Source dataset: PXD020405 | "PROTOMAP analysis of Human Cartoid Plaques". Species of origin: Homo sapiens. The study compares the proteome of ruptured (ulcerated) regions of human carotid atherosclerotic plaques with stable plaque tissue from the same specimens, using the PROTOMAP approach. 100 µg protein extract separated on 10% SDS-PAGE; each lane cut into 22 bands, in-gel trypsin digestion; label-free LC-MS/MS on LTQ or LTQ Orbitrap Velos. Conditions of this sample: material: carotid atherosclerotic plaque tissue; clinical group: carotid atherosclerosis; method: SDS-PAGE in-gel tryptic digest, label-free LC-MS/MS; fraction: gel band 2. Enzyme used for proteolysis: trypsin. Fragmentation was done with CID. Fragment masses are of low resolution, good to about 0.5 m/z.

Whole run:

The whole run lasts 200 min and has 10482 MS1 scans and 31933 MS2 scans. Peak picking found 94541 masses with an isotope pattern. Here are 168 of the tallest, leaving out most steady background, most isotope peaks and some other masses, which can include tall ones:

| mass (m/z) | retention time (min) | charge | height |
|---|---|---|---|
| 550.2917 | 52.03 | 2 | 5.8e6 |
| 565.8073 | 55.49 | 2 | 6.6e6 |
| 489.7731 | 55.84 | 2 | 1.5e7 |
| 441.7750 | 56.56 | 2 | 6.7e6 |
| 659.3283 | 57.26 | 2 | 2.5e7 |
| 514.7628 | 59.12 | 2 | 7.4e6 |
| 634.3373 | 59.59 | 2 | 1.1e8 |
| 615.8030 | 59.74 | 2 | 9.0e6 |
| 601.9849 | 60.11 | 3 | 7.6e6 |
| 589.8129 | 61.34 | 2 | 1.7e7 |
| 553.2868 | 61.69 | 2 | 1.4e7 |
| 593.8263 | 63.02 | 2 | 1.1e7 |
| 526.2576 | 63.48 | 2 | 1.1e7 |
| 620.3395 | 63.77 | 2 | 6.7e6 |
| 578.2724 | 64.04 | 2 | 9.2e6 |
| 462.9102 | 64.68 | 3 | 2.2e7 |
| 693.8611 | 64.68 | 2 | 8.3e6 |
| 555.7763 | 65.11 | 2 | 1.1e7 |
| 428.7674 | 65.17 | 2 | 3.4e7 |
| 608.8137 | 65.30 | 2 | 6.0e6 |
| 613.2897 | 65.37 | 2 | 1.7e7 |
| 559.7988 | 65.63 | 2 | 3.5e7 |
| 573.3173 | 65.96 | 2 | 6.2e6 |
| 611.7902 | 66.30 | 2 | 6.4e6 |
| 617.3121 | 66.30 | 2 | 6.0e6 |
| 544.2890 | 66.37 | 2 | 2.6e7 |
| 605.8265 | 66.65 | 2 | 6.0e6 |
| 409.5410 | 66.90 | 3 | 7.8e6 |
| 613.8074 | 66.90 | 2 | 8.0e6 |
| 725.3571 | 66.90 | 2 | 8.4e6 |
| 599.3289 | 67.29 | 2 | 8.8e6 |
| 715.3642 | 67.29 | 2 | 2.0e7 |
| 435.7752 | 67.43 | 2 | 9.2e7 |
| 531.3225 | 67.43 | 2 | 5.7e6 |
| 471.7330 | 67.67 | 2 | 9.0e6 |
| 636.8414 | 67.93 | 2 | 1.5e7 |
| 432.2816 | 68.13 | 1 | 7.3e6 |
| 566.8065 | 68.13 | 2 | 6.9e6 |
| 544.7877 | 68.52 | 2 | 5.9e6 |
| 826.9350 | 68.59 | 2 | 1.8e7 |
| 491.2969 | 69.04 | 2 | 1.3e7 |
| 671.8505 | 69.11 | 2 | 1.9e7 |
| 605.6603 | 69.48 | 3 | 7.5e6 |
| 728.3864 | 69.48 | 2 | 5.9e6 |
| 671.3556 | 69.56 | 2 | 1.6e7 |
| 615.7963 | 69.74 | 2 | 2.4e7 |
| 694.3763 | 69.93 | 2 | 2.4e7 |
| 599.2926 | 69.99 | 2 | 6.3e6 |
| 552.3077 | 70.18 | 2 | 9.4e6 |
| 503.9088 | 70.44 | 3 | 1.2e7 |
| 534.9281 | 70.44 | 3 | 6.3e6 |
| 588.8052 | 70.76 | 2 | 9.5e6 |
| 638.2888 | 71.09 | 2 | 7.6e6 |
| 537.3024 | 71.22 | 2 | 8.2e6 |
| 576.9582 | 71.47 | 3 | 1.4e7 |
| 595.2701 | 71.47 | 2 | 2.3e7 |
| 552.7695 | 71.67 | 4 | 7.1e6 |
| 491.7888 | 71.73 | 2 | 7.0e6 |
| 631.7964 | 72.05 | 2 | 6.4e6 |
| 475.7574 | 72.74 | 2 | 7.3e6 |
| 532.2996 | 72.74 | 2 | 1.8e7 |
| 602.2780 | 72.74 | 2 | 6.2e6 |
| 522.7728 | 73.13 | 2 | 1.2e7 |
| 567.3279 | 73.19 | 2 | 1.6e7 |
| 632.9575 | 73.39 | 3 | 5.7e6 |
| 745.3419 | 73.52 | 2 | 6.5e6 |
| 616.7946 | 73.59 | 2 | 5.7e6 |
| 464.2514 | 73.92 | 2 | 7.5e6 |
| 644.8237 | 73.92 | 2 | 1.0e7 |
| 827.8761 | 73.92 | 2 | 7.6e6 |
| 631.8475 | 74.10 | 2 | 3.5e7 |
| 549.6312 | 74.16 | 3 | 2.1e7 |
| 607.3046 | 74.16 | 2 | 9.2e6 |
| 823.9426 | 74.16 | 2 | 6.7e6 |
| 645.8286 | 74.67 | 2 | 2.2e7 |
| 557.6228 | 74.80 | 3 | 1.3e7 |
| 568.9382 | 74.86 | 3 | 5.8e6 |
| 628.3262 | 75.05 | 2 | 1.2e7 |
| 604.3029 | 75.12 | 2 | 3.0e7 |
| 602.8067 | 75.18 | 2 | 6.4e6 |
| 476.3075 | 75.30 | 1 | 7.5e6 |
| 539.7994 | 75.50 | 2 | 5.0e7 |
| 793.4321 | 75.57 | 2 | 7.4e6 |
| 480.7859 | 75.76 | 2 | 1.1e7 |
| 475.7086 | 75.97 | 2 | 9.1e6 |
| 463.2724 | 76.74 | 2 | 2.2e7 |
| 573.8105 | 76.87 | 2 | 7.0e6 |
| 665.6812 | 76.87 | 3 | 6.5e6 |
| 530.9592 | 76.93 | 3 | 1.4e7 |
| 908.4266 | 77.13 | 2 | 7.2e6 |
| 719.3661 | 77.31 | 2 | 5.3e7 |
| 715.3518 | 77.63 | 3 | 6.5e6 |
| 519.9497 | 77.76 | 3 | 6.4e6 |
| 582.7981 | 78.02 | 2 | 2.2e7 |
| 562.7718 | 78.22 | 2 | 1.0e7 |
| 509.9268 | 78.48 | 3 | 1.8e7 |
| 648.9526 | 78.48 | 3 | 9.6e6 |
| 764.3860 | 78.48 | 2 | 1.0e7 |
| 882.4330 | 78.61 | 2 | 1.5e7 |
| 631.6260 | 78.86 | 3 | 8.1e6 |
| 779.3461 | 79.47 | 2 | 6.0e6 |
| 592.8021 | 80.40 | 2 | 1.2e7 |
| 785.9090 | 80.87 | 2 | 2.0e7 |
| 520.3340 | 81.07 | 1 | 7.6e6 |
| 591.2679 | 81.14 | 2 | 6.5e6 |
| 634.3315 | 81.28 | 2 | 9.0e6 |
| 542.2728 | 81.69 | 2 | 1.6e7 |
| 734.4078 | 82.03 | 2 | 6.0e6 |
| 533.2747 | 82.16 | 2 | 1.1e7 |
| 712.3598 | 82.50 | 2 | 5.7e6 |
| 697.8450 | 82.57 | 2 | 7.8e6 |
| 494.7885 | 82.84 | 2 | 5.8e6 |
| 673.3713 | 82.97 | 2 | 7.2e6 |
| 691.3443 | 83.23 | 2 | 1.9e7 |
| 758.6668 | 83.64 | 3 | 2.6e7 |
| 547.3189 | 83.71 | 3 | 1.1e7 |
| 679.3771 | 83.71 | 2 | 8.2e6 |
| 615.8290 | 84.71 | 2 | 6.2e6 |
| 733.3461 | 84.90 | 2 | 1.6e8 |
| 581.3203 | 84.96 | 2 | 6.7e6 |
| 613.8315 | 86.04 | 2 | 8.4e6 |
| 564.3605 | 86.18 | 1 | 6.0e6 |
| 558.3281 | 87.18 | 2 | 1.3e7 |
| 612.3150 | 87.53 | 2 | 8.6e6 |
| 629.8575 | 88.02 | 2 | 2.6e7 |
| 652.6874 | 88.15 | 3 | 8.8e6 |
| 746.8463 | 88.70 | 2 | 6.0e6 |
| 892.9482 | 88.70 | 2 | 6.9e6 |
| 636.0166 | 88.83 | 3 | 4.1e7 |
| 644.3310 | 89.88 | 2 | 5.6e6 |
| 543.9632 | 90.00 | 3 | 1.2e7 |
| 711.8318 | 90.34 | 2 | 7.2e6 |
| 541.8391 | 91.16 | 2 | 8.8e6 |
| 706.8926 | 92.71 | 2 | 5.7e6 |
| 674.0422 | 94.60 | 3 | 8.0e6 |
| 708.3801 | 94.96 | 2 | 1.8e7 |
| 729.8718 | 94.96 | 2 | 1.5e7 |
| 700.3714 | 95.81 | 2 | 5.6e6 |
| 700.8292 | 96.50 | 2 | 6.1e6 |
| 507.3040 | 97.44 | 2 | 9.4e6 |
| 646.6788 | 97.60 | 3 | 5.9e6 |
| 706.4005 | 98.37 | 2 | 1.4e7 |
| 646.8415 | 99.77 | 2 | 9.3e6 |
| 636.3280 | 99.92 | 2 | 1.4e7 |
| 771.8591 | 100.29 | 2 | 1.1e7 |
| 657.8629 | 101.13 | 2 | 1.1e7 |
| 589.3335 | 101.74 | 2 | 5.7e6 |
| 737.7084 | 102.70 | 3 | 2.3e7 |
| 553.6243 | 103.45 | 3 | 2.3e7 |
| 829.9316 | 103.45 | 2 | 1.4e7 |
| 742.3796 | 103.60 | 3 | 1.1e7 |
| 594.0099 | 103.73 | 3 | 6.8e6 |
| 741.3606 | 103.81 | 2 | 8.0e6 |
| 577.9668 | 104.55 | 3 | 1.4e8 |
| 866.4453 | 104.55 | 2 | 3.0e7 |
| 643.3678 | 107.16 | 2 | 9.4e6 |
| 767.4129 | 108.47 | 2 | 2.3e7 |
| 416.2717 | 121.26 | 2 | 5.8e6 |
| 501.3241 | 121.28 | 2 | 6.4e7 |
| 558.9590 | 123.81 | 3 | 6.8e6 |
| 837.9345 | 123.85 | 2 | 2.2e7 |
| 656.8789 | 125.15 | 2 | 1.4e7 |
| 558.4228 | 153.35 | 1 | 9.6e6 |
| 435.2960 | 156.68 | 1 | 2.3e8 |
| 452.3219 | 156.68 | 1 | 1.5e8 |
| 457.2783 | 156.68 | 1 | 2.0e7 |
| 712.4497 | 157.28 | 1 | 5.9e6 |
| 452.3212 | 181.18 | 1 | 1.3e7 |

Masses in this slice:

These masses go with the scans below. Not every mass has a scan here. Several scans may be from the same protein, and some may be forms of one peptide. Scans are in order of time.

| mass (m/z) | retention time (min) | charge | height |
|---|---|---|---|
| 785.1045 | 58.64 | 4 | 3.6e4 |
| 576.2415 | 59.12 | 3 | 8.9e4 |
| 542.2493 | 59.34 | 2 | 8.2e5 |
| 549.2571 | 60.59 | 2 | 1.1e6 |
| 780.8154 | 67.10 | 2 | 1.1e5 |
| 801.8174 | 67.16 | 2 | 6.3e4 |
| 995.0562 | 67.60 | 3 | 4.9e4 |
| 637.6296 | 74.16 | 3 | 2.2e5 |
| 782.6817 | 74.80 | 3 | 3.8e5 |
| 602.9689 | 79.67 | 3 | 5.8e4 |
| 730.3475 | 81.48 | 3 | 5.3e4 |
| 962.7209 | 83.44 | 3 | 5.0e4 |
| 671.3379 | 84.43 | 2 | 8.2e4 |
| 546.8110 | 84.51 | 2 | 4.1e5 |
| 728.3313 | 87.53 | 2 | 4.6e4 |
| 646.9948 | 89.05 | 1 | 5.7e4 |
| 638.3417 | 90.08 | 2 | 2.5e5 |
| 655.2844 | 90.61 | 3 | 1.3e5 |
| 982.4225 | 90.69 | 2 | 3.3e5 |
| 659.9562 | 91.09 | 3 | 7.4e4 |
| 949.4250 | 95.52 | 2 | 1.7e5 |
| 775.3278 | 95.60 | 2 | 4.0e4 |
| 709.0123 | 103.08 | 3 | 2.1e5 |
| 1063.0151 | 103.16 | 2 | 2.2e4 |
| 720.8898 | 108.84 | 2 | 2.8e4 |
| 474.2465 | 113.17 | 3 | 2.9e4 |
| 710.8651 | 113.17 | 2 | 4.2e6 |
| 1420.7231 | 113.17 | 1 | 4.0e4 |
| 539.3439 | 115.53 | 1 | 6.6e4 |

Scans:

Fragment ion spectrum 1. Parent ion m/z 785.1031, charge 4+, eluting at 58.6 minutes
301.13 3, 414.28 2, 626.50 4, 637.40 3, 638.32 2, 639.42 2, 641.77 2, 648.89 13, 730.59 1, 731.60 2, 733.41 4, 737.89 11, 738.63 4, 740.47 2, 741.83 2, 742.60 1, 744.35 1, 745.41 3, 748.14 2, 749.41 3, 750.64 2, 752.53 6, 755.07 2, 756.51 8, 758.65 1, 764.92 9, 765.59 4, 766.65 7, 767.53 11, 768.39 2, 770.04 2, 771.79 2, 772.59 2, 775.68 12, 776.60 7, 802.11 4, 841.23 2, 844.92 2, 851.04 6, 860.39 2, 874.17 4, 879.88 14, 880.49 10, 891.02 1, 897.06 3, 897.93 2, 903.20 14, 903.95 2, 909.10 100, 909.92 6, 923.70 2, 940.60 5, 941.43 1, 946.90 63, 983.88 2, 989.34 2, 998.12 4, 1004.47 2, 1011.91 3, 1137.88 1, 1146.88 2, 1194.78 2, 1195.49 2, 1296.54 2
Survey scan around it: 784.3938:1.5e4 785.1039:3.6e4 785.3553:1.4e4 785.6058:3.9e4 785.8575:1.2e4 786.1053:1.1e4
Fragment assignments:
ion	m/z
y5	637.40
y14 2+	841.23
y19 3+	764.92
y22 3+ +SEE	879.88
y24 3+ +IS	946.90
b3 +N(deam)GQ	301.13
b21 2+	1194.78
y6-NH3	733.41
y13-H2O 2+	767.53
y23 3+ or b24 3+	909.10
Best candidate: N(deam)GQISSEEPKQEEEREQGSDEISHHEK 60%
Protein: Caldesmon (CALD1, Q05682), if the peptide is right

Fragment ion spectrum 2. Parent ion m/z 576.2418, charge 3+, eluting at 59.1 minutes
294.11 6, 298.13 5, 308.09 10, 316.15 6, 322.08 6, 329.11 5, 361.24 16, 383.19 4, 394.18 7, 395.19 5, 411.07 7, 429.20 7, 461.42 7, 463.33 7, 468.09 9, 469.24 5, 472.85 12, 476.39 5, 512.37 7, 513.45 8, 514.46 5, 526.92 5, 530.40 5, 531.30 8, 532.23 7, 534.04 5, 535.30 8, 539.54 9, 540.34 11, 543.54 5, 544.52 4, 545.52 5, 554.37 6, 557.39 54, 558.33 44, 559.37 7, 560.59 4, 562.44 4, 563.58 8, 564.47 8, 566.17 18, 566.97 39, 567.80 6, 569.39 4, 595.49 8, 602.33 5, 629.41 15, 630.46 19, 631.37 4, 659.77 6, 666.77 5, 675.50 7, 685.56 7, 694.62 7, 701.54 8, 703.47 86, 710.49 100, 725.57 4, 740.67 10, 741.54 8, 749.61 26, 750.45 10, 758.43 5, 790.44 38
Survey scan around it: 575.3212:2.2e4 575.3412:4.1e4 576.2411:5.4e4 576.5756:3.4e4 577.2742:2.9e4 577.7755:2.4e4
Fragment assignments:
ion	m/z
y4	554.37
y8 2+	566.97
y11 2+ +SEA	710.49
y12 2+ +C(cam)	790.44
b2 +FC(cam)	308.09
Best candidate: FC(cam)SEAQFE(me)C(cam)QNHR 80%
Protein: Prolow-density lipoprotein receptor-related protein 1 (LRP1, Q07954), if the peptide is right

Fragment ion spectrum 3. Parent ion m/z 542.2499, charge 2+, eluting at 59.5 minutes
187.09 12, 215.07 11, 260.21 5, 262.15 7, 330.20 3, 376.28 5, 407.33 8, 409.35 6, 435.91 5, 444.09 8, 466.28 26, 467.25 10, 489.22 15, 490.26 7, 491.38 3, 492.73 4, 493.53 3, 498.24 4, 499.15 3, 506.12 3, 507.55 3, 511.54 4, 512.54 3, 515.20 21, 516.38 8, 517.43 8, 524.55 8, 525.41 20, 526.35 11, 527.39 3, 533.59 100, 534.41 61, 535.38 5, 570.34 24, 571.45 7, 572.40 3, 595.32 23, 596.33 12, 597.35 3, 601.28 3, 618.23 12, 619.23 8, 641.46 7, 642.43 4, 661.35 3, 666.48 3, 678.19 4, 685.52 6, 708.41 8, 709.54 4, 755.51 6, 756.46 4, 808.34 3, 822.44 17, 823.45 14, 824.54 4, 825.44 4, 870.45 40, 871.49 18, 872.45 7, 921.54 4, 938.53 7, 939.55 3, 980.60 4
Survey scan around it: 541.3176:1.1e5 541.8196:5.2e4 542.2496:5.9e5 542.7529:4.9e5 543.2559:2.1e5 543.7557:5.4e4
Fragment assignments:
ion	m/z
y3 +SFR	409.35
y4 +G	466.28
y5 +E	595.32
y6 +L	708.41
y7 +N	822.44
b2 +C(cam)T	262.15
b3 +N	376.28
b4 +L	489.22
b5 +E	618.23
b5-NH3	601.28
precursor-H2O 2+	533.59
y4 iso1	467.25
b4 iso1	490.26
y6 iso1	709.54
Best candidate: C(cam)TNLEGSFR 99%
Protein: Latent-transforming growth factor beta-binding protein 2 (LTBP2, Q14767)

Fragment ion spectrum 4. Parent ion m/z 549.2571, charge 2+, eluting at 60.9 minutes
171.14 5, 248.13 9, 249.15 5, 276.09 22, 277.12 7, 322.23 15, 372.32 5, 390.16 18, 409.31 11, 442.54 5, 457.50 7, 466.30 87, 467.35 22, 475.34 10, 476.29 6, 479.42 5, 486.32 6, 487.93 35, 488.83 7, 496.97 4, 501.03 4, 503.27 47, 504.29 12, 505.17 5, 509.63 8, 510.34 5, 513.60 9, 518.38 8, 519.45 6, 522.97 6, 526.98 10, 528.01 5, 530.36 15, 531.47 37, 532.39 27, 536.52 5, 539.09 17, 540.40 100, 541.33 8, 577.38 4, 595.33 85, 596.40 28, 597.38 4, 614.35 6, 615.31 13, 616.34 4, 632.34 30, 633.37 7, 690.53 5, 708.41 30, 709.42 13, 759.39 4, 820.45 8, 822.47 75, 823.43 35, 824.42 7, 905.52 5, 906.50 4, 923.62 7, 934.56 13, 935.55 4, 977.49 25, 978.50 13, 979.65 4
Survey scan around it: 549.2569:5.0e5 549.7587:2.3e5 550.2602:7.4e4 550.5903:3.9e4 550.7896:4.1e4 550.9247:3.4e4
Relative to scan 3, this peptide measures about 14.01 Da heavier. Recurring here: that scan's y3, y4, y5, y6 and y7. Moved by the same mass: scan 3's b2 to 276.09, b3 to 390.16, b4 to 503.27, b5 to 632.34.
Fragment assignments:
ion	m/z
y2 +FR	322.23
y3 +S	409.31
y4 +G	466.30
y5 +E	595.33
y6 +L	708.41
y7 +N	822.47
b2 +C(pam)T	276.09
b3 +N	390.16
b4 +L	503.27
b5 +E	632.34
y5-H2O	577.38
b3-H2O	372.32
b4-NH3	486.32
b5-H2O	614.35
b5-NH3	615.31
b7-NH3	759.39
a2	248.13
precursor-H2O 2+	540.40
y4 iso1	467.35
b4 iso1	504.29
y5 iso1	596.40
b5-NH3 iso1	616.34
b5 iso1	633.37
y6 iso1	709.42
y7 iso1	823.43
Best candidate: C(pam)TNLEGSFR 70%
Protein: Latent-transforming growth factor beta-binding protein 2 (LTBP2, Q14767), if the peptide is right

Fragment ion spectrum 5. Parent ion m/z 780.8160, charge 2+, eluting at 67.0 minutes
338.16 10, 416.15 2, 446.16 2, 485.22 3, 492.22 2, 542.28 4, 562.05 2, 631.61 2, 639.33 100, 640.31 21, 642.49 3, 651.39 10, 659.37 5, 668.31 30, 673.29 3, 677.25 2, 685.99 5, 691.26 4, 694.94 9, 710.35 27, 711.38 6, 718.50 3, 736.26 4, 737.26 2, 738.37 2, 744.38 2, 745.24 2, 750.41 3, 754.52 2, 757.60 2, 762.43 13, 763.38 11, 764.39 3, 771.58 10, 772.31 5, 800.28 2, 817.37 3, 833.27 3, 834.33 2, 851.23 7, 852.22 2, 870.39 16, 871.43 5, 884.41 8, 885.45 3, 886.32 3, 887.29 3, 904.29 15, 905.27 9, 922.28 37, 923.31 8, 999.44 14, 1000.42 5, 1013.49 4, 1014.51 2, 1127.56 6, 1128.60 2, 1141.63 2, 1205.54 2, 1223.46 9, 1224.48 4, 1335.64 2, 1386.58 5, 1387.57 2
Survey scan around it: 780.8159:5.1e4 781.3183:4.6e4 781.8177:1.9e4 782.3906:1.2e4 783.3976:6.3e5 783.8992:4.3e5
Fragment assignments:
ion	m/z
y2 +YR	338.16
y3 +F	485.22
y4 +G	542.28
y5 +P	639.33
y6 +A	710.35
y7 +C(cam)	870.39
y8 +E	999.44
y9 +Q	1127.56
y10 2+ +C(pam)	651.39
y11 2+ +S	694.94
b5	562.05
b6 +E	691.26
b7 +C(cam)	851.23
b8 +A	922.28
b11 +PGF	1223.46
b12 +Y	1386.58
b4-H2O	416.15
b6-H2O	673.29
b7-H2O	833.27
b8-H2O	904.29
precursor-H2O 2+	771.58
y5 iso1	640.31
y6 iso1	711.38
b7 iso1	852.22
y7 iso1	871.43
b8 iso1	923.31
y8 iso1	1000.42
y9 iso1	1128.60
b11 iso1	1224.48
b12 iso1	1387.57
Best candidate: GDSC(pam)QEC(cam)APGFYR 90%
Protein: Laminin subunit alpha-5 (LAMA5, O15230)

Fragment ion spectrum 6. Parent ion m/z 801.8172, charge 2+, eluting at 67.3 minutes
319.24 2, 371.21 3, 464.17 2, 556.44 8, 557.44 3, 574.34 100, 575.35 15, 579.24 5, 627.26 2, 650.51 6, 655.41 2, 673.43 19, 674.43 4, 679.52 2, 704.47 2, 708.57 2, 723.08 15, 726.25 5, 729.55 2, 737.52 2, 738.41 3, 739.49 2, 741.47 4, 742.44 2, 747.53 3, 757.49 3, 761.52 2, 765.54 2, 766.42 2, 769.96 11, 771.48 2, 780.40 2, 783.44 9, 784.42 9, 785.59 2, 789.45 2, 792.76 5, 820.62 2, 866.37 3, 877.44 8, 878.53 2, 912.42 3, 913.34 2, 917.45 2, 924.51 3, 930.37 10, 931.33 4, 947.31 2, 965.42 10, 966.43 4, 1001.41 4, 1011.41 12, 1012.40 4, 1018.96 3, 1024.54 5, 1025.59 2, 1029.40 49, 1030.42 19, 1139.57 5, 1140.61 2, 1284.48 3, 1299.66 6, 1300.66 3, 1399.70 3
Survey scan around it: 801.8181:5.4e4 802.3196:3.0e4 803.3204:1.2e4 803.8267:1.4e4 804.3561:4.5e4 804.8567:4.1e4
Fragment assignments:
ion	m/z
y3 +DGK	319.24
y6 +PSA	574.34
y7 +V	673.43
y8 +F	820.62
y9 +G	877.44
y10 +M(ox)	1024.54
y11 +D	1139.57
y12 +C(cam)	1299.66
y12 2+	650.51
b3 +C(cam)E(me)C(cam)	464.17
b4 +D	579.24
b5 +M(ox)	726.25
b6 +G	783.44
b7 +F	930.37
b8 +V	1029.40
b11 +PSA	1284.48
b12 +D	1399.70
y6-H2O	556.44
y7-H2O	655.41
b7-H2O	912.42
b8-H2O	1011.41
a8	1001.41
y6-H2O iso1	557.44
y6 iso1	575.35
y7 iso1	674.43
y9 iso1	878.53
b7 iso1	931.33
b8-H2O iso1	1012.40
y10 iso1	1025.59
b8 iso1	1030.42
y11 iso1	1140.61
y12 iso1	1300.66
Best candidate: C(cam)E(me)C(cam)DM(ox)GFVPSADGK 90%
Protein: Fibrillin-1 (FBN1, P35555)

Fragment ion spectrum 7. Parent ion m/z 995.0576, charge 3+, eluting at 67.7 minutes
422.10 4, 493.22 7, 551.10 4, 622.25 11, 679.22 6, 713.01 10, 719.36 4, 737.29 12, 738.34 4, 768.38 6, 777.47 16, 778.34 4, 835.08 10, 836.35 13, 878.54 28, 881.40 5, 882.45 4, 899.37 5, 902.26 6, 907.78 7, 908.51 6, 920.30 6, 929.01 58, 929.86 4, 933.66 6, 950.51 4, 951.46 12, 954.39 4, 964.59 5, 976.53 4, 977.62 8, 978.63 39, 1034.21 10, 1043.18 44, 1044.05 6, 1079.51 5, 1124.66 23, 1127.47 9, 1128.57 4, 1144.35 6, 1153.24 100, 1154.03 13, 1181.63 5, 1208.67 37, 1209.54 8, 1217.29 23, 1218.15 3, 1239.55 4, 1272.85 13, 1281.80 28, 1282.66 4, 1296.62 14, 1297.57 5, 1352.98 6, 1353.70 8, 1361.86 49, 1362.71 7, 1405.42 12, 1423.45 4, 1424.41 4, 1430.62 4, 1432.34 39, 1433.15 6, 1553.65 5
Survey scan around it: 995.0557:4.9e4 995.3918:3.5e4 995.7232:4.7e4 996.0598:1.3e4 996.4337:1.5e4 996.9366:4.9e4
Fragment assignments:
ion	m/z
y4	493.22
y5 +E	622.25
y6 +D	737.29
y7 +V	836.35
y8 +D	951.46
y9 +Q	1079.51
y10 +C(cam)	1239.55
y11 +G	1296.62
y12 2+ +K	713.01
y13 +E	1553.65
y13 2+	777.47
y14 2+ +D	835.08
y15 2+ +S	878.54
y16 2+ +T	929.01
y17 2+ +V	978.63
y18 2+ +E	1043.18
y19 2+ +Y	1124.66
y20 2+ +G	1153.24
y21 2+ +Q	1217.29
y22 2+ +E	1281.80
b3 +C(pam)SC(cam)	422.10
b4 +E	551.10
b5 +Q	679.22
b7 +GY	899.37
b9 +EV	1127.47
b12 +TSD	1430.62
b20 2+	1181.63
y18-H2O 2+	1034.21
b7-H2O	881.40
y23 2+ or b23 2+	1361.86
y24 2+ or b24 2+	1405.42
y6 iso1	738.34
b7-H2O iso1	882.45
b9 iso1	1128.57
Best candidate: C(pam)SC(cam)EQGYEVTSDEKGC(cam)QDVDEC(cam)ASR 75%
Protein: Latent-transforming growth factor beta-binding protein 2 (LTBP2, Q14767), if the peptide is right

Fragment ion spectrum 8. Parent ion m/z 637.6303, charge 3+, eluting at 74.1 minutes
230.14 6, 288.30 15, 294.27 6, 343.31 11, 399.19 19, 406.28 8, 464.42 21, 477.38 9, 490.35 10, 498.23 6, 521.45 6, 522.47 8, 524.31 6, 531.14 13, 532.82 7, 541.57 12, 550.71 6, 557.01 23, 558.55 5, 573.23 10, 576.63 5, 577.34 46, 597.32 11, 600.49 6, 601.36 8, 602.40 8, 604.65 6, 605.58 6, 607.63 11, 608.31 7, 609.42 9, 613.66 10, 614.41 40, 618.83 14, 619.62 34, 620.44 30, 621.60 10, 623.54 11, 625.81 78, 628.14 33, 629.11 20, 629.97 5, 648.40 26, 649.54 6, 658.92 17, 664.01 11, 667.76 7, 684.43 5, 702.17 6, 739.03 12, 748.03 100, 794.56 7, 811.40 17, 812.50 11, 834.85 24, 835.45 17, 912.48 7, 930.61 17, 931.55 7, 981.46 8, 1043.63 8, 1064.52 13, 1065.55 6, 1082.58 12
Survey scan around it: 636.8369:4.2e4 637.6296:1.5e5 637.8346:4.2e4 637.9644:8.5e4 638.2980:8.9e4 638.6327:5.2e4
Fragment assignments:
ion	m/z
y2 +IR	288.30
y4 +SD	490.35
y5 +S	577.34
y6 +A	648.40
y7 +Y	811.40
y7 2+	406.28
y8 +T	912.48
y12 2+	664.01
y14 2+ +PA	748.03
y15 2+ +C(pam)	834.85
b10 2+	550.71
b12 2+ +YA	667.76
y14-H2O 2+	739.03
b3-H2O	399.19
b9-H2O	981.46
b10-H2O	1082.58
b11-H2O 2+	623.54
b12-H2O 2+	658.92
a6	614.41
y6 iso1	649.54
Best candidate: EIC(pam)PAGHGYTYASSDIR 90%
Protein: Latent-transforming growth factor beta-binding protein 2 (LTBP2, Q14767)

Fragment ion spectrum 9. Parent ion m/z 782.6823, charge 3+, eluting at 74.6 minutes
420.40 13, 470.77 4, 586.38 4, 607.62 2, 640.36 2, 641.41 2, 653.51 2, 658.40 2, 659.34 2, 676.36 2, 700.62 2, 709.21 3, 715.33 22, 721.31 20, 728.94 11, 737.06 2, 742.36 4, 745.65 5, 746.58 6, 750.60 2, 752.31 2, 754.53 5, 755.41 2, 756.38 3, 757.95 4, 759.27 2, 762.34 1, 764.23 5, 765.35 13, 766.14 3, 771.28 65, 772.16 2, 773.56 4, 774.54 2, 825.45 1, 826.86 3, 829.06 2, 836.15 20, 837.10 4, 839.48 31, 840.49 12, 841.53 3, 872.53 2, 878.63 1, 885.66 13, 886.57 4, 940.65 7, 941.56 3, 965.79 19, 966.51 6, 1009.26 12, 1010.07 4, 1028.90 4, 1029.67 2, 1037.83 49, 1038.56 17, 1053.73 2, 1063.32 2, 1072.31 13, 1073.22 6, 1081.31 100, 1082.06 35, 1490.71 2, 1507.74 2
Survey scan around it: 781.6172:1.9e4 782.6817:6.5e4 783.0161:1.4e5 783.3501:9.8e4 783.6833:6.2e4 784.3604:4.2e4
Fragment assignments:
ion	m/z
y5	586.38
y7 +GV	742.36
y8 +P	839.48
y8 2+	420.40
y9 +T	940.65
y9 2+	470.77
y11 2+ +C(cam)L	607.62
y13 2+ +NE	728.94
y15 2+ +DV	836.15
y16 2+ +V	885.66
y17 2+ +C(cam)	965.79
y18 2+ +S	1009.26
y19 2+ +G	1037.83
y20 2+ +S	1081.31
y20 3+	721.31
b7	676.36
b14	1507.74
b14 2+	754.53
b20 2+ or y20-H2O 2+	1072.31
y8 iso1	840.49
y9 iso1	941.56
Best candidate: GQSGSC(cam)VDVNEC(cam)LTPGVC(pam)AHGK 70%
Protein: Latent-transforming growth factor beta-binding protein 2 (LTBP2, Q14767), if the peptide is right

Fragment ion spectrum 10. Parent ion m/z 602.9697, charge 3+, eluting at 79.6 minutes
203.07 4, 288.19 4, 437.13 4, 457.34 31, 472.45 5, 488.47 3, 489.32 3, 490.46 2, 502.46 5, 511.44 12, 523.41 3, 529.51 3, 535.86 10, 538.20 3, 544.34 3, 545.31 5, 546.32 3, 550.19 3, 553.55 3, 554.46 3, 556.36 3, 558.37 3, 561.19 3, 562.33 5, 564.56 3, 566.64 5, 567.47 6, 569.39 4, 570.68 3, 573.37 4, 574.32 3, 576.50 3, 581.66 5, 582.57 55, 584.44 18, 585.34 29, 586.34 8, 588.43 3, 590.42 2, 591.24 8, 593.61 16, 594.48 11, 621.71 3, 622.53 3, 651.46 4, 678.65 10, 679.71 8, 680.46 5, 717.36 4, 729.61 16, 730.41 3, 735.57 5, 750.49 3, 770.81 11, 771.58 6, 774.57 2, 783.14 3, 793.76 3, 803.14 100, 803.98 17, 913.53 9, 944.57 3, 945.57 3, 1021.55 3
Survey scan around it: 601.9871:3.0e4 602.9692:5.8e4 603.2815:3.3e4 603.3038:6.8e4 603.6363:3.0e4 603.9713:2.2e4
Fragment assignments:
ion	m/z
y9	1021.55
y9 2+	511.44
y13 2+	729.61
y14 2+ +F	803.14
y14 3+	535.86
b2 +TT	203.07
b5 +FVT	550.19
Best candidate: TTFVTHVPC(cam)TSC(pam)AAIK 40%
Protein: Stabilin-1 (STAB1, Q9NY15), if the peptide is right

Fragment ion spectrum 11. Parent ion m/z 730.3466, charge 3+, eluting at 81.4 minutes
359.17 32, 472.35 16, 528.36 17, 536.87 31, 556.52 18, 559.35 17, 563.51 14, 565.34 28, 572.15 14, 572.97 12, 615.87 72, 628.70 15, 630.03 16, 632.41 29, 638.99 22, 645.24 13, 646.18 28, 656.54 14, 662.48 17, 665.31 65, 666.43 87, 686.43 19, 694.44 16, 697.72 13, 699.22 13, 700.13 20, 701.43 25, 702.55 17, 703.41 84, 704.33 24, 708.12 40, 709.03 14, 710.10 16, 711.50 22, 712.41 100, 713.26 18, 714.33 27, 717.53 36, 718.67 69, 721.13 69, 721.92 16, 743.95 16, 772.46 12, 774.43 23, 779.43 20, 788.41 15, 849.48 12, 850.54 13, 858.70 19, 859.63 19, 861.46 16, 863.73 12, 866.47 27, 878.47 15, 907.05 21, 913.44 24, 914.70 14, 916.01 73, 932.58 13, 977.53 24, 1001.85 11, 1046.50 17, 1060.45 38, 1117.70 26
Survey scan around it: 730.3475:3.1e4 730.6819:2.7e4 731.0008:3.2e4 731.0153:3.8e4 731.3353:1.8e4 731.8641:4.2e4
Fragment assignments:
ion	m/z
y3 +PSR	359.17
y4 +L	472.35
y5 +C(cam)	632.41
y6 +A	703.41
y7 +A	774.43
y8 +S	861.46
y10 2+ +PN	536.87
y11 2+ +G	565.34
y12 2+ +F	638.99
y17 2+	858.70
b9	913.44
b10 +F	1060.45
b11 +G	1117.70
b11 2+	559.35
b14 2+ +PNS	708.12
b15 2+ +A	743.95
b16 2+ +A	779.43
b18 2+ +C(cam)L	916.01
y6 iso1	704.33
Best candidate: VSC(pam)ISSHGAFGPNSAAC(cam)LPSR 70%
Protein: Laminin subunit alpha-5 (LAMA5, O15230), if the peptide is right

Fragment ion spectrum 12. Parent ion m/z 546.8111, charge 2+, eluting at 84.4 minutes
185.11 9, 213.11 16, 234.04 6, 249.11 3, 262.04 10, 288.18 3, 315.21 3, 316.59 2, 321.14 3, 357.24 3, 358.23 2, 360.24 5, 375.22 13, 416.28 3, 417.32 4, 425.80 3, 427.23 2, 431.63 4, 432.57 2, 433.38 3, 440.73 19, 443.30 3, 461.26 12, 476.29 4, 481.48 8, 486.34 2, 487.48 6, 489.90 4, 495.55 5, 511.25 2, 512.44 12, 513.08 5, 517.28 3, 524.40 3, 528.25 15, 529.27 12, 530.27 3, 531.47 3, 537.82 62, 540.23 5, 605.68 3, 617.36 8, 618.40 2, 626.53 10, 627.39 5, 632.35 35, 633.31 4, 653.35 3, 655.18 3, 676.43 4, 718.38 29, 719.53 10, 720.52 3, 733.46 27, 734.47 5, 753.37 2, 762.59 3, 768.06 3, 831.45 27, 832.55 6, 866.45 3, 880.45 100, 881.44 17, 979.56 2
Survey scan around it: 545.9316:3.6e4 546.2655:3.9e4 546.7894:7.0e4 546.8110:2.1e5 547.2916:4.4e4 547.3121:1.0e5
Fragment assignments:
ion	m/z
y2 +C(pam)K	321.14
y5 +PTI	632.35
y6 +T	733.46
y7 +F	880.45
y7 2+	440.73
y8 +V	979.56
b2 +IV	213.11
b3 +F	360.24
b4 +T	461.26
y3-H2O	416.28
y4-H2O	517.28
y8-H2O 2+	481.48
b4-H2O	443.30
b5-H2O	540.23
a2	185.11
precursor-H2O 2+	537.82
y5 iso1	633.31
y6 iso1	734.47
y7 iso1	881.44
Best candidate: IVFTPTIC(pam)K 75%
Protein: Latent-transforming growth factor beta-binding protein 2 (LTBP2, Q14767), if the peptide is right

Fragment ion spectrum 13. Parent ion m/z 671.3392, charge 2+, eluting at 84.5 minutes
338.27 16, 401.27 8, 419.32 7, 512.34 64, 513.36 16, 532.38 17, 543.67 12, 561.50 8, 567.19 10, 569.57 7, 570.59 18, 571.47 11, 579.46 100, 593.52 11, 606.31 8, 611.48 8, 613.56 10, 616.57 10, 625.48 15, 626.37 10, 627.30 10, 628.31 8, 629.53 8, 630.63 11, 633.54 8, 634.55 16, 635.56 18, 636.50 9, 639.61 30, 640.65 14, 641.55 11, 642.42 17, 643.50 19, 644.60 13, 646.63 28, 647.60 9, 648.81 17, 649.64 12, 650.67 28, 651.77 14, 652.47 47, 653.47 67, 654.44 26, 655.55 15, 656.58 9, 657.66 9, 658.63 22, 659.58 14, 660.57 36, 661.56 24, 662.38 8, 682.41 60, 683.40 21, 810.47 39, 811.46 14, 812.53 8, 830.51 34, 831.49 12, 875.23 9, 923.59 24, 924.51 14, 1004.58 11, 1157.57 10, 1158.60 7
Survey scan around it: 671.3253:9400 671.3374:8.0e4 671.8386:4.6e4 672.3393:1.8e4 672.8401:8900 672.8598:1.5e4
Fragment assignments:
ion	m/z
y2 +YR	338.27
y3 +C(pam)	512.34
y4 +L	625.48
y5 +G	682.41
y6 +Q	810.47
y7 +L	923.59
y9 +SM(ox)	1157.57
y9 2+	579.46
b4	419.32
b5 +L	532.38
b6 +Q	660.57
b8 +GL	830.51
b9 +C(pam)	1004.58
b4-H2O	401.27
b6-H2O	642.42
y3 iso1	513.36
y5 iso1	683.40
y6 iso1	811.46
b8 iso1	831.49
y7 iso1	924.51
y9 iso1	1158.60
Best candidate: AISM(ox)LQGLC(pam)YR 90%
Protein: Latent-transforming growth factor beta-binding protein 2 (LTBP2, Q14767)

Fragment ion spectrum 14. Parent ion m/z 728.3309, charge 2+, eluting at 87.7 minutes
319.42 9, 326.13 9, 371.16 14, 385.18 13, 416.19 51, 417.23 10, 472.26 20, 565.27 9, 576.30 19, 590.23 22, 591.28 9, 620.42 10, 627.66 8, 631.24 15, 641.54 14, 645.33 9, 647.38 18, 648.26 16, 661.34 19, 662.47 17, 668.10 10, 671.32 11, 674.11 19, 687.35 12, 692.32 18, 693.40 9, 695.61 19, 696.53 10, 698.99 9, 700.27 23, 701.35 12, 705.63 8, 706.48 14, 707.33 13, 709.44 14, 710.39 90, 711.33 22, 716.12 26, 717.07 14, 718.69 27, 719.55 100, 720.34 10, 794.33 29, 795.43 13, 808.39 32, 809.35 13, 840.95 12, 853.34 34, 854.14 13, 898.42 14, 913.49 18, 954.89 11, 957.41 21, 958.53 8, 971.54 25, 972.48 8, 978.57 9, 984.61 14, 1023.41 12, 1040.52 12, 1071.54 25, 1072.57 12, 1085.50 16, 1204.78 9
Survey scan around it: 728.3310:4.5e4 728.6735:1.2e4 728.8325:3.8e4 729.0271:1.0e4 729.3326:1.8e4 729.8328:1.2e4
Fragment assignments:
ion	m/z
y4	416.19
y5 +C(cam)	576.30
y6 +A	647.38
y7 +F	794.33
y8 +Y	957.41
y9 +N	1071.54
y11 2+ +PL	641.54
b3 +C(pam)PL	385.18
b8	1040.52
b5-NH3	645.33
b8-NH3	1023.41
precursor-H2O 2+	719.55
y4 iso1	417.23
y7 iso1	795.43
y8 iso1	958.53
y9 iso1	1072.57
Best candidate: C(pam)PLNYFAC(cam)PSGR 90%
Protein: Prolow-density lipoprotein receptor-related protein 1 (LRP1, Q07954)

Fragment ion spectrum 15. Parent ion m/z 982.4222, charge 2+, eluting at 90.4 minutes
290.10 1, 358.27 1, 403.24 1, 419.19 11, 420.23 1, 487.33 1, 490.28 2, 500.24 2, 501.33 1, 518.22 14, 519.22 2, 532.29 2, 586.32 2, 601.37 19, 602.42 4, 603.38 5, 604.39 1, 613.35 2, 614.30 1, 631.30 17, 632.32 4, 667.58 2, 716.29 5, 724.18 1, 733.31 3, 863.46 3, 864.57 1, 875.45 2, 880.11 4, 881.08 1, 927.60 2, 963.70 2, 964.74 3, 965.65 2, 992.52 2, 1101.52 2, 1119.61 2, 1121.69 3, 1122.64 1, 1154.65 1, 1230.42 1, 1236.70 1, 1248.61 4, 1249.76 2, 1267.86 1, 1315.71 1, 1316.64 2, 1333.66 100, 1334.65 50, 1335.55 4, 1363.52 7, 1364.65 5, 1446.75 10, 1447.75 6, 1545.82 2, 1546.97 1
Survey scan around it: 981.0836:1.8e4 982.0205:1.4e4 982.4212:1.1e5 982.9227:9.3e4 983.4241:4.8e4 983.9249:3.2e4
Fragment assignments:
ion	m/z
y5	601.37
y6 +D	716.29
y7 +F	863.46
y8 +E	992.52
y9 +E	1121.69
y11 +PD	1333.66
y12 +I	1446.75
b3 +C(cam)EE	419.19
b4 +V	518.22
b5 +I	631.30
b9	1101.52
b10 +F	1248.61
b11 +D	1363.52
b4-H2O	500.24
b5-H2O	613.35
a4	490.28
a5	603.38
b3 iso1	420.23
b4 iso1	519.22
y5 iso1	602.42
b5 iso1	632.32
y7 iso1	864.57
y9 iso1	1122.64
b10 iso1	1249.76
y11 iso1	1334.65
b11 iso1	1364.65
y12 iso1	1447.75
Best candidate: C(cam)EEVIPDEEFDPQNSR 99%
Protein: Latent-transforming growth factor beta-binding protein 2 (LTBP2, Q14767)

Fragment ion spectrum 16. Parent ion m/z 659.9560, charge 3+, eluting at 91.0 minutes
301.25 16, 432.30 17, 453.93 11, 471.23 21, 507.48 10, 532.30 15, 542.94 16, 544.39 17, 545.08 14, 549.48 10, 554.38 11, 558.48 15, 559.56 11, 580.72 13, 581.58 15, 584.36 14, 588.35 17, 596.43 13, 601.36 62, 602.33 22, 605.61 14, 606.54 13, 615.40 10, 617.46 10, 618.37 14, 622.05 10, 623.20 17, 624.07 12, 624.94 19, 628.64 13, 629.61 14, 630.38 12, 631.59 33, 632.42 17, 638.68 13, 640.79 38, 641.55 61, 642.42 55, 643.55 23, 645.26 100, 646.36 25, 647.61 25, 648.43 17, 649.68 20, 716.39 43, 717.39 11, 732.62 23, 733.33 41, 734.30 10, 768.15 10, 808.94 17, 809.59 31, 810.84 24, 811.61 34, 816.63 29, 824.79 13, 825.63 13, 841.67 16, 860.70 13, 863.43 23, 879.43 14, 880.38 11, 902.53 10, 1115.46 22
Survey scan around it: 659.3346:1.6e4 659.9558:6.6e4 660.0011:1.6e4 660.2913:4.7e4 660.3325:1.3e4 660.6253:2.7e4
Fragment assignments:
ion	m/z
y5	601.36
y5 2+	301.25
y6 +D	716.39
y7 +F	863.43
y7 2+	432.30
b4	532.30
b5 +I	645.26
b9	1115.46
b9 2+	558.48
b10 2+ +F	631.59
y15 2+ or b15 2+	902.53
y5 iso1	602.33
b5 iso1	646.36
y6 iso1	717.39
Best candidate: C(pam)EEVIPDEEFDPQNSR 35%
Protein: Latent-transforming growth factor beta-binding protein 2 (LTBP2, Q14767), if the peptide is right

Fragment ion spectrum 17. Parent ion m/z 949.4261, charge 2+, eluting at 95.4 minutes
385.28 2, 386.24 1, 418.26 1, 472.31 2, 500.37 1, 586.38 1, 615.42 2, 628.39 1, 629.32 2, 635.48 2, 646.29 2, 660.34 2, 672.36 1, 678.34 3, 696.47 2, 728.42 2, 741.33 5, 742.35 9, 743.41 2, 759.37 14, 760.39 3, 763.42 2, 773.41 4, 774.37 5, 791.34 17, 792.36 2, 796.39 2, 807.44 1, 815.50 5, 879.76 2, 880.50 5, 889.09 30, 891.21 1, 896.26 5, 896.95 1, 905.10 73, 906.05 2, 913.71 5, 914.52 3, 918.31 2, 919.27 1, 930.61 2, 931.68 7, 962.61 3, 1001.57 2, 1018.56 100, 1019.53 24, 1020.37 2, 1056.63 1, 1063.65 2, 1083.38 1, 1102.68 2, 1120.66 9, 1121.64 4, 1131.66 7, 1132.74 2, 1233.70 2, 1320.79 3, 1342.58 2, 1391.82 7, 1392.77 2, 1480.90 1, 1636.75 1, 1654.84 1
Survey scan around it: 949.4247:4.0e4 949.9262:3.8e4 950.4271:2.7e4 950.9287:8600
Fragment assignments:
ion	m/z
y8	815.50
y9 +F	962.61
y10 +T	1063.65
y11 +G	1120.66
y12 +L	1233.70
y13 +S	1320.79
y11 iso1	1121.64
Best candidate: C(pam)DQC(cam)SLGTFSLDAANPK 40%
Protein: Laminin subunit alpha-5 (LAMA5, O15230), if the peptide is right

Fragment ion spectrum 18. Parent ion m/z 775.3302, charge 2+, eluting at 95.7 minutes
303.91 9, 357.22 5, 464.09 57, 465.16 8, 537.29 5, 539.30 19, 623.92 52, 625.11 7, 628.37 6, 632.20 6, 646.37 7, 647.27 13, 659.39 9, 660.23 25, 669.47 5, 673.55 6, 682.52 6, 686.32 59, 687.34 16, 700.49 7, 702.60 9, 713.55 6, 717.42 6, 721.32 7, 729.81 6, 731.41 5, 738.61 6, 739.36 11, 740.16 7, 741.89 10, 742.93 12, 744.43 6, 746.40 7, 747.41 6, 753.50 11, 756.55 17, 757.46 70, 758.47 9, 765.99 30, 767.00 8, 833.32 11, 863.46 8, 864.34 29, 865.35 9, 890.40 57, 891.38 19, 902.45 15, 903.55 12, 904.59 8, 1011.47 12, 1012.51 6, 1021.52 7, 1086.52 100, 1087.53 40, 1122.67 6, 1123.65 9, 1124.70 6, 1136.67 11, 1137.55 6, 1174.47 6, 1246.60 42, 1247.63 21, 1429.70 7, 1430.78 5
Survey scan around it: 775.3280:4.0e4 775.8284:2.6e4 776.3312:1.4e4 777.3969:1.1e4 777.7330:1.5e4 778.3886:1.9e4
Fragment assignments:
ion	m/z
y4	539.30
y5 +F	686.32
y6 +F	833.32
y7 +G	890.40
y9 +PV	1086.52
y10 +C(cam)	1246.60
y10 2+	623.92
b3 +C(pam)EC(cam)	464.09
b5 +PV	660.23
b6 +G	717.42
b7 +F	864.34
b8 +F	1011.47
b9 +Y	1174.47
a5	632.20
b3 iso1	465.16
y5 iso1	687.34
b7 iso1	865.35
y7 iso1	891.38
b8 iso1	1012.51
y9 iso1	1087.53
y10 iso1	1247.63
Best candidate: C(pam)EC(cam)PVGFFYNDK 75%
Protein: Fibrillin-1 (FBN1, P35555), if the peptide is right

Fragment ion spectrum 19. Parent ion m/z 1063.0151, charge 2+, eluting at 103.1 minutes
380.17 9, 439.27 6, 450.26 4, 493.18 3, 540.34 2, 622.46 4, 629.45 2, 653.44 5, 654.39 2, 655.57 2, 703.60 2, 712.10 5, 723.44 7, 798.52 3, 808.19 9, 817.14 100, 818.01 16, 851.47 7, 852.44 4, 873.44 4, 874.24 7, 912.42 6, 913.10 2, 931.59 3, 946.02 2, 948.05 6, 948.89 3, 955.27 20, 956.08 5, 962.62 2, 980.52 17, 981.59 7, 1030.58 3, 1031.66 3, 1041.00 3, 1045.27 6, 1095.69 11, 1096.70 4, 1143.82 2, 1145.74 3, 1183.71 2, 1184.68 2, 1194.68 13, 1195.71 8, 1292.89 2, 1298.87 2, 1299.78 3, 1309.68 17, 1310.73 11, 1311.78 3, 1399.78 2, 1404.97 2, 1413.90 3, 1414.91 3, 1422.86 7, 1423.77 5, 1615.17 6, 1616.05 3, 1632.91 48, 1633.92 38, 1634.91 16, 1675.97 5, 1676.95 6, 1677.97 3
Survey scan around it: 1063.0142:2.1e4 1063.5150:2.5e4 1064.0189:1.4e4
Fragment assignments:
ion	m/z
y4	450.26
y6 +GN(deam)	622.46
y7 +T	723.44
y8 +K	851.47
y9 +E	980.52
y10 +D	1095.69
y11 +V	1194.68
y12 +D	1309.68
y13 +L	1422.86
y13 2+	712.10
y15 +PL	1632.91
y15 2+	817.14
y17 2+ +YI	955.27
b3 +TDY	380.17
b4 +I	493.18
b6 +PL	703.60
b8 +LD	931.59
b9 +V	1030.58
b10 +D	1145.74
b15	1675.97
y9-H2O	962.62
y15-H2O 2+	808.19
b7-H2O	798.52
y8 iso1	852.44
y9 iso1	981.59
y10 iso1	1096.70
y11 iso1	1195.71
y12 iso1	1310.73
y13 iso1	1423.77
y15 iso1	1633.92
b15 iso1	1676.95
Best candidate: TDYIPLLDVDEKTGN(deam)SESK 98%
Protein: Microtubule-associated protein 4 (MAP4, P27816)

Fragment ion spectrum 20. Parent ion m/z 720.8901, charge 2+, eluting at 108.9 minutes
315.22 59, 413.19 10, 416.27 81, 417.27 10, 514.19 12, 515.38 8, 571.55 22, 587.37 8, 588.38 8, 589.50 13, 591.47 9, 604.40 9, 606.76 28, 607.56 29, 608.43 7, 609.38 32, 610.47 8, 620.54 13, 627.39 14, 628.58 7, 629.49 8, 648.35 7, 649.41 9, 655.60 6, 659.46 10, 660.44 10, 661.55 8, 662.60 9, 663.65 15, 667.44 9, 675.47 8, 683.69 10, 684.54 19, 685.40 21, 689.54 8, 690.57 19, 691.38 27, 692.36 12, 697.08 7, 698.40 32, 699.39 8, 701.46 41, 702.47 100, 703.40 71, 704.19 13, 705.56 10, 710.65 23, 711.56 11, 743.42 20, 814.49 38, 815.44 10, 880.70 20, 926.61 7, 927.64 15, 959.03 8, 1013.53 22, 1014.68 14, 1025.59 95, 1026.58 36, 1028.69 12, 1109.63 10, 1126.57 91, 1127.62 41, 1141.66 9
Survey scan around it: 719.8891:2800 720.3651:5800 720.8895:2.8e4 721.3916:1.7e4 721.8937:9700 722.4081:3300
Fragment assignments:
ion	m/z
y3 +PAK	315.22
y4 +T	416.27
y5 +V	515.38
y6 +N	629.49
y7 +N	743.42
y8 +A	814.49
y9 +L	927.64
y10 +T	1028.69
y11 +L	1141.66
y11 2+	571.55
y13 2+ +GV	649.41
b4	413.19
b5 +T	514.19
b6 +L	627.39
b7 +A	698.40
b9 +NN	926.61
b10 +V	1025.59
b11 +T	1126.57
b6-H2O	609.38
b11-NH3	1109.63
y4 iso1	417.27
b6-H2O iso1	610.47
b6 iso1	628.58
b7 iso1	699.39
y8 iso1	815.44
b10 iso1	1026.58
b11 iso1	1127.62
Best candidate: (fo)-DGVLTLANNVTPAK 85%
Protein: Microtubule-associated protein 4 (MAP4, P27816)

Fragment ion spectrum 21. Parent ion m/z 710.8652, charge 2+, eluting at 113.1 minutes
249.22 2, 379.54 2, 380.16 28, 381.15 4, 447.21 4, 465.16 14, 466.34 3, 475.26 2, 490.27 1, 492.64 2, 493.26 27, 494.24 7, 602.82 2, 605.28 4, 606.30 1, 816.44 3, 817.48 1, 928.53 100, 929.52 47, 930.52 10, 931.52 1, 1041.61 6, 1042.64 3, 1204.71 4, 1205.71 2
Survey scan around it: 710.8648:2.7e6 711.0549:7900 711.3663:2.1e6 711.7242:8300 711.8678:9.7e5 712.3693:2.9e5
Against scan 19, the neutral mass is about 704.30 Da lighter. The peaks in common include scan 19's b3, b4 and b8. Shifted by that mass, divided by the ion's charge: that scan's y11 to 490.27 (y4 here), y12 to 605.28 (y5 here), y15 to 928.53 (y8 here), y17 2+ to 602.82 (y10 2+ here).
Fragment assignments:
ion	m/z
y4	490.27
y5 +D	605.28
y8 +PLL	928.53
y9 +I	1041.61
y10 +Y	1204.71
y10 2+	602.82
b3 +TDY	380.16
b4 +I	493.26
b7 +PLL	816.44
b8 +D	931.52
b4-H2O	475.26
a4 or y8 2+	465.16
b3 iso1	381.15
b4 iso1	494.24
y5 iso1	606.30
b7 iso1	817.48
y8 iso1	929.52
y9 iso1	1042.64
y10 iso1	1205.71
Best candidate: TDYIPLLDVDEK 90%
Protein: Microtubule-associated protein 4 (MAP4, P27816)

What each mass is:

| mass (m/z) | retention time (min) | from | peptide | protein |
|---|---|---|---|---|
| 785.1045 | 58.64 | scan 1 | N(deam)GQISSEEPKQEEEREQGSDEISHHEK (uncertain) | CALD1, if the peptide is right |
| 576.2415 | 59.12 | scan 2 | FC(cam)SEAQFE(me)C(cam)QNHR (uncertain) | LRP1, if the peptide is right |
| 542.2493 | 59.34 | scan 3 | C(cam)TNLEGSFR | LTBP2 |
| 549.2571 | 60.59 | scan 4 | C(pam)TNLEGSFR (uncertain) | LTBP2, if the peptide is right |
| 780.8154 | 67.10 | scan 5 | GDSC(pam)QEC(cam)APGFYR | LAMA5 |
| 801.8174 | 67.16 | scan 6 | C(cam)E(me)C(cam)DM(ox)GFVPSADGK | FBN1 |
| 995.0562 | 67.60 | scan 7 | C(pam)SC(cam)EQGYEVTSDEKGC(cam)QDVDEC(cam)ASR (uncertain) | LTBP2, if the peptide is right |
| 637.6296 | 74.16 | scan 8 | EIC(pam)PAGHGYTYASSDIR | LTBP2 |
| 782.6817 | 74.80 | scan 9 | GQSGSC(cam)VDVNEC(cam)LTPGVC(pam)AHGK (uncertain) | LTBP2, if the peptide is right |
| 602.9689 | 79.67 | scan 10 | TTFVTHVPC(cam)TSC(pam)AAIK (only a guess) | STAB1, if the peptide is right |
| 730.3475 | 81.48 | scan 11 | VSC(pam)ISSHGAFGPNSAAC(cam)LPSR (uncertain) | LAMA5, if the peptide is right |
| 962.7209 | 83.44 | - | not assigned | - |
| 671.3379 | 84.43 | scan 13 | AISM(ox)LQGLC(pam)YR | LTBP2 |
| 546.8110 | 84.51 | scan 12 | IVFTPTIC(pam)K (uncertain) | LTBP2, if the peptide is right |
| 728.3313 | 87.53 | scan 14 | C(pam)PLNYFAC(cam)PSGR | LRP1 |
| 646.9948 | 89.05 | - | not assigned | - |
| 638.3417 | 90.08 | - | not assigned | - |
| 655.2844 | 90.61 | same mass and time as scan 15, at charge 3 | C(cam)EEVIPDEEFDPQNSR | LTBP2 |
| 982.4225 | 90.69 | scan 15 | C(cam)EEVIPDEEFDPQNSR | LTBP2 |
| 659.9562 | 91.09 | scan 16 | C(pam)EEVIPDEEFDPQNSR (only a guess) | LTBP2, if the peptide is right |
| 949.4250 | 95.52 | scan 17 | C(pam)DQC(cam)SLGTFSLDAANPK (only a guess) | LAMA5, if the peptide is right |
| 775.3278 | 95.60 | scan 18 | C(pam)EC(cam)PVGFFYNDK (uncertain) | FBN1, if the peptide is right |
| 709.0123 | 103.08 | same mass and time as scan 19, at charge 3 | TDYIPLLDVDEKTGN(deam)SESK | MAP4 |
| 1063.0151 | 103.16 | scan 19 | TDYIPLLDVDEKTGN(deam)SESK | MAP4 |
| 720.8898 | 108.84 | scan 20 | (fo)-DGVLTLANNVTPAK | MAP4 |
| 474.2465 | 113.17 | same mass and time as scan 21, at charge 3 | TDYIPLLDVDEK | MAP4 |
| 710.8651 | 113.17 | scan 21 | TDYIPLLDVDEK | MAP4 |
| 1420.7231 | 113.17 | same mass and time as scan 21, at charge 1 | TDYIPLLDVDEK | MAP4 |
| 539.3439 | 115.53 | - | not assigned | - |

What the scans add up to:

- Scans 3, 8, 13 and 15: 4 peptides of Latent-transforming growth factor beta-binding protein 2 (LTBP2, Q14767). These scans cover residues 218-233, 666-676, 722-738 and 1025-1033 of its 1821 residues. Scans 4, 7, 9, 12 and 16 may belong here too.
- Scans 19, 20 and 21: 3 peptides of Microtubule-associated protein 4 (MAP4, P27816). These scans cover residues 45-63 and 561-574 of its 1152 residues.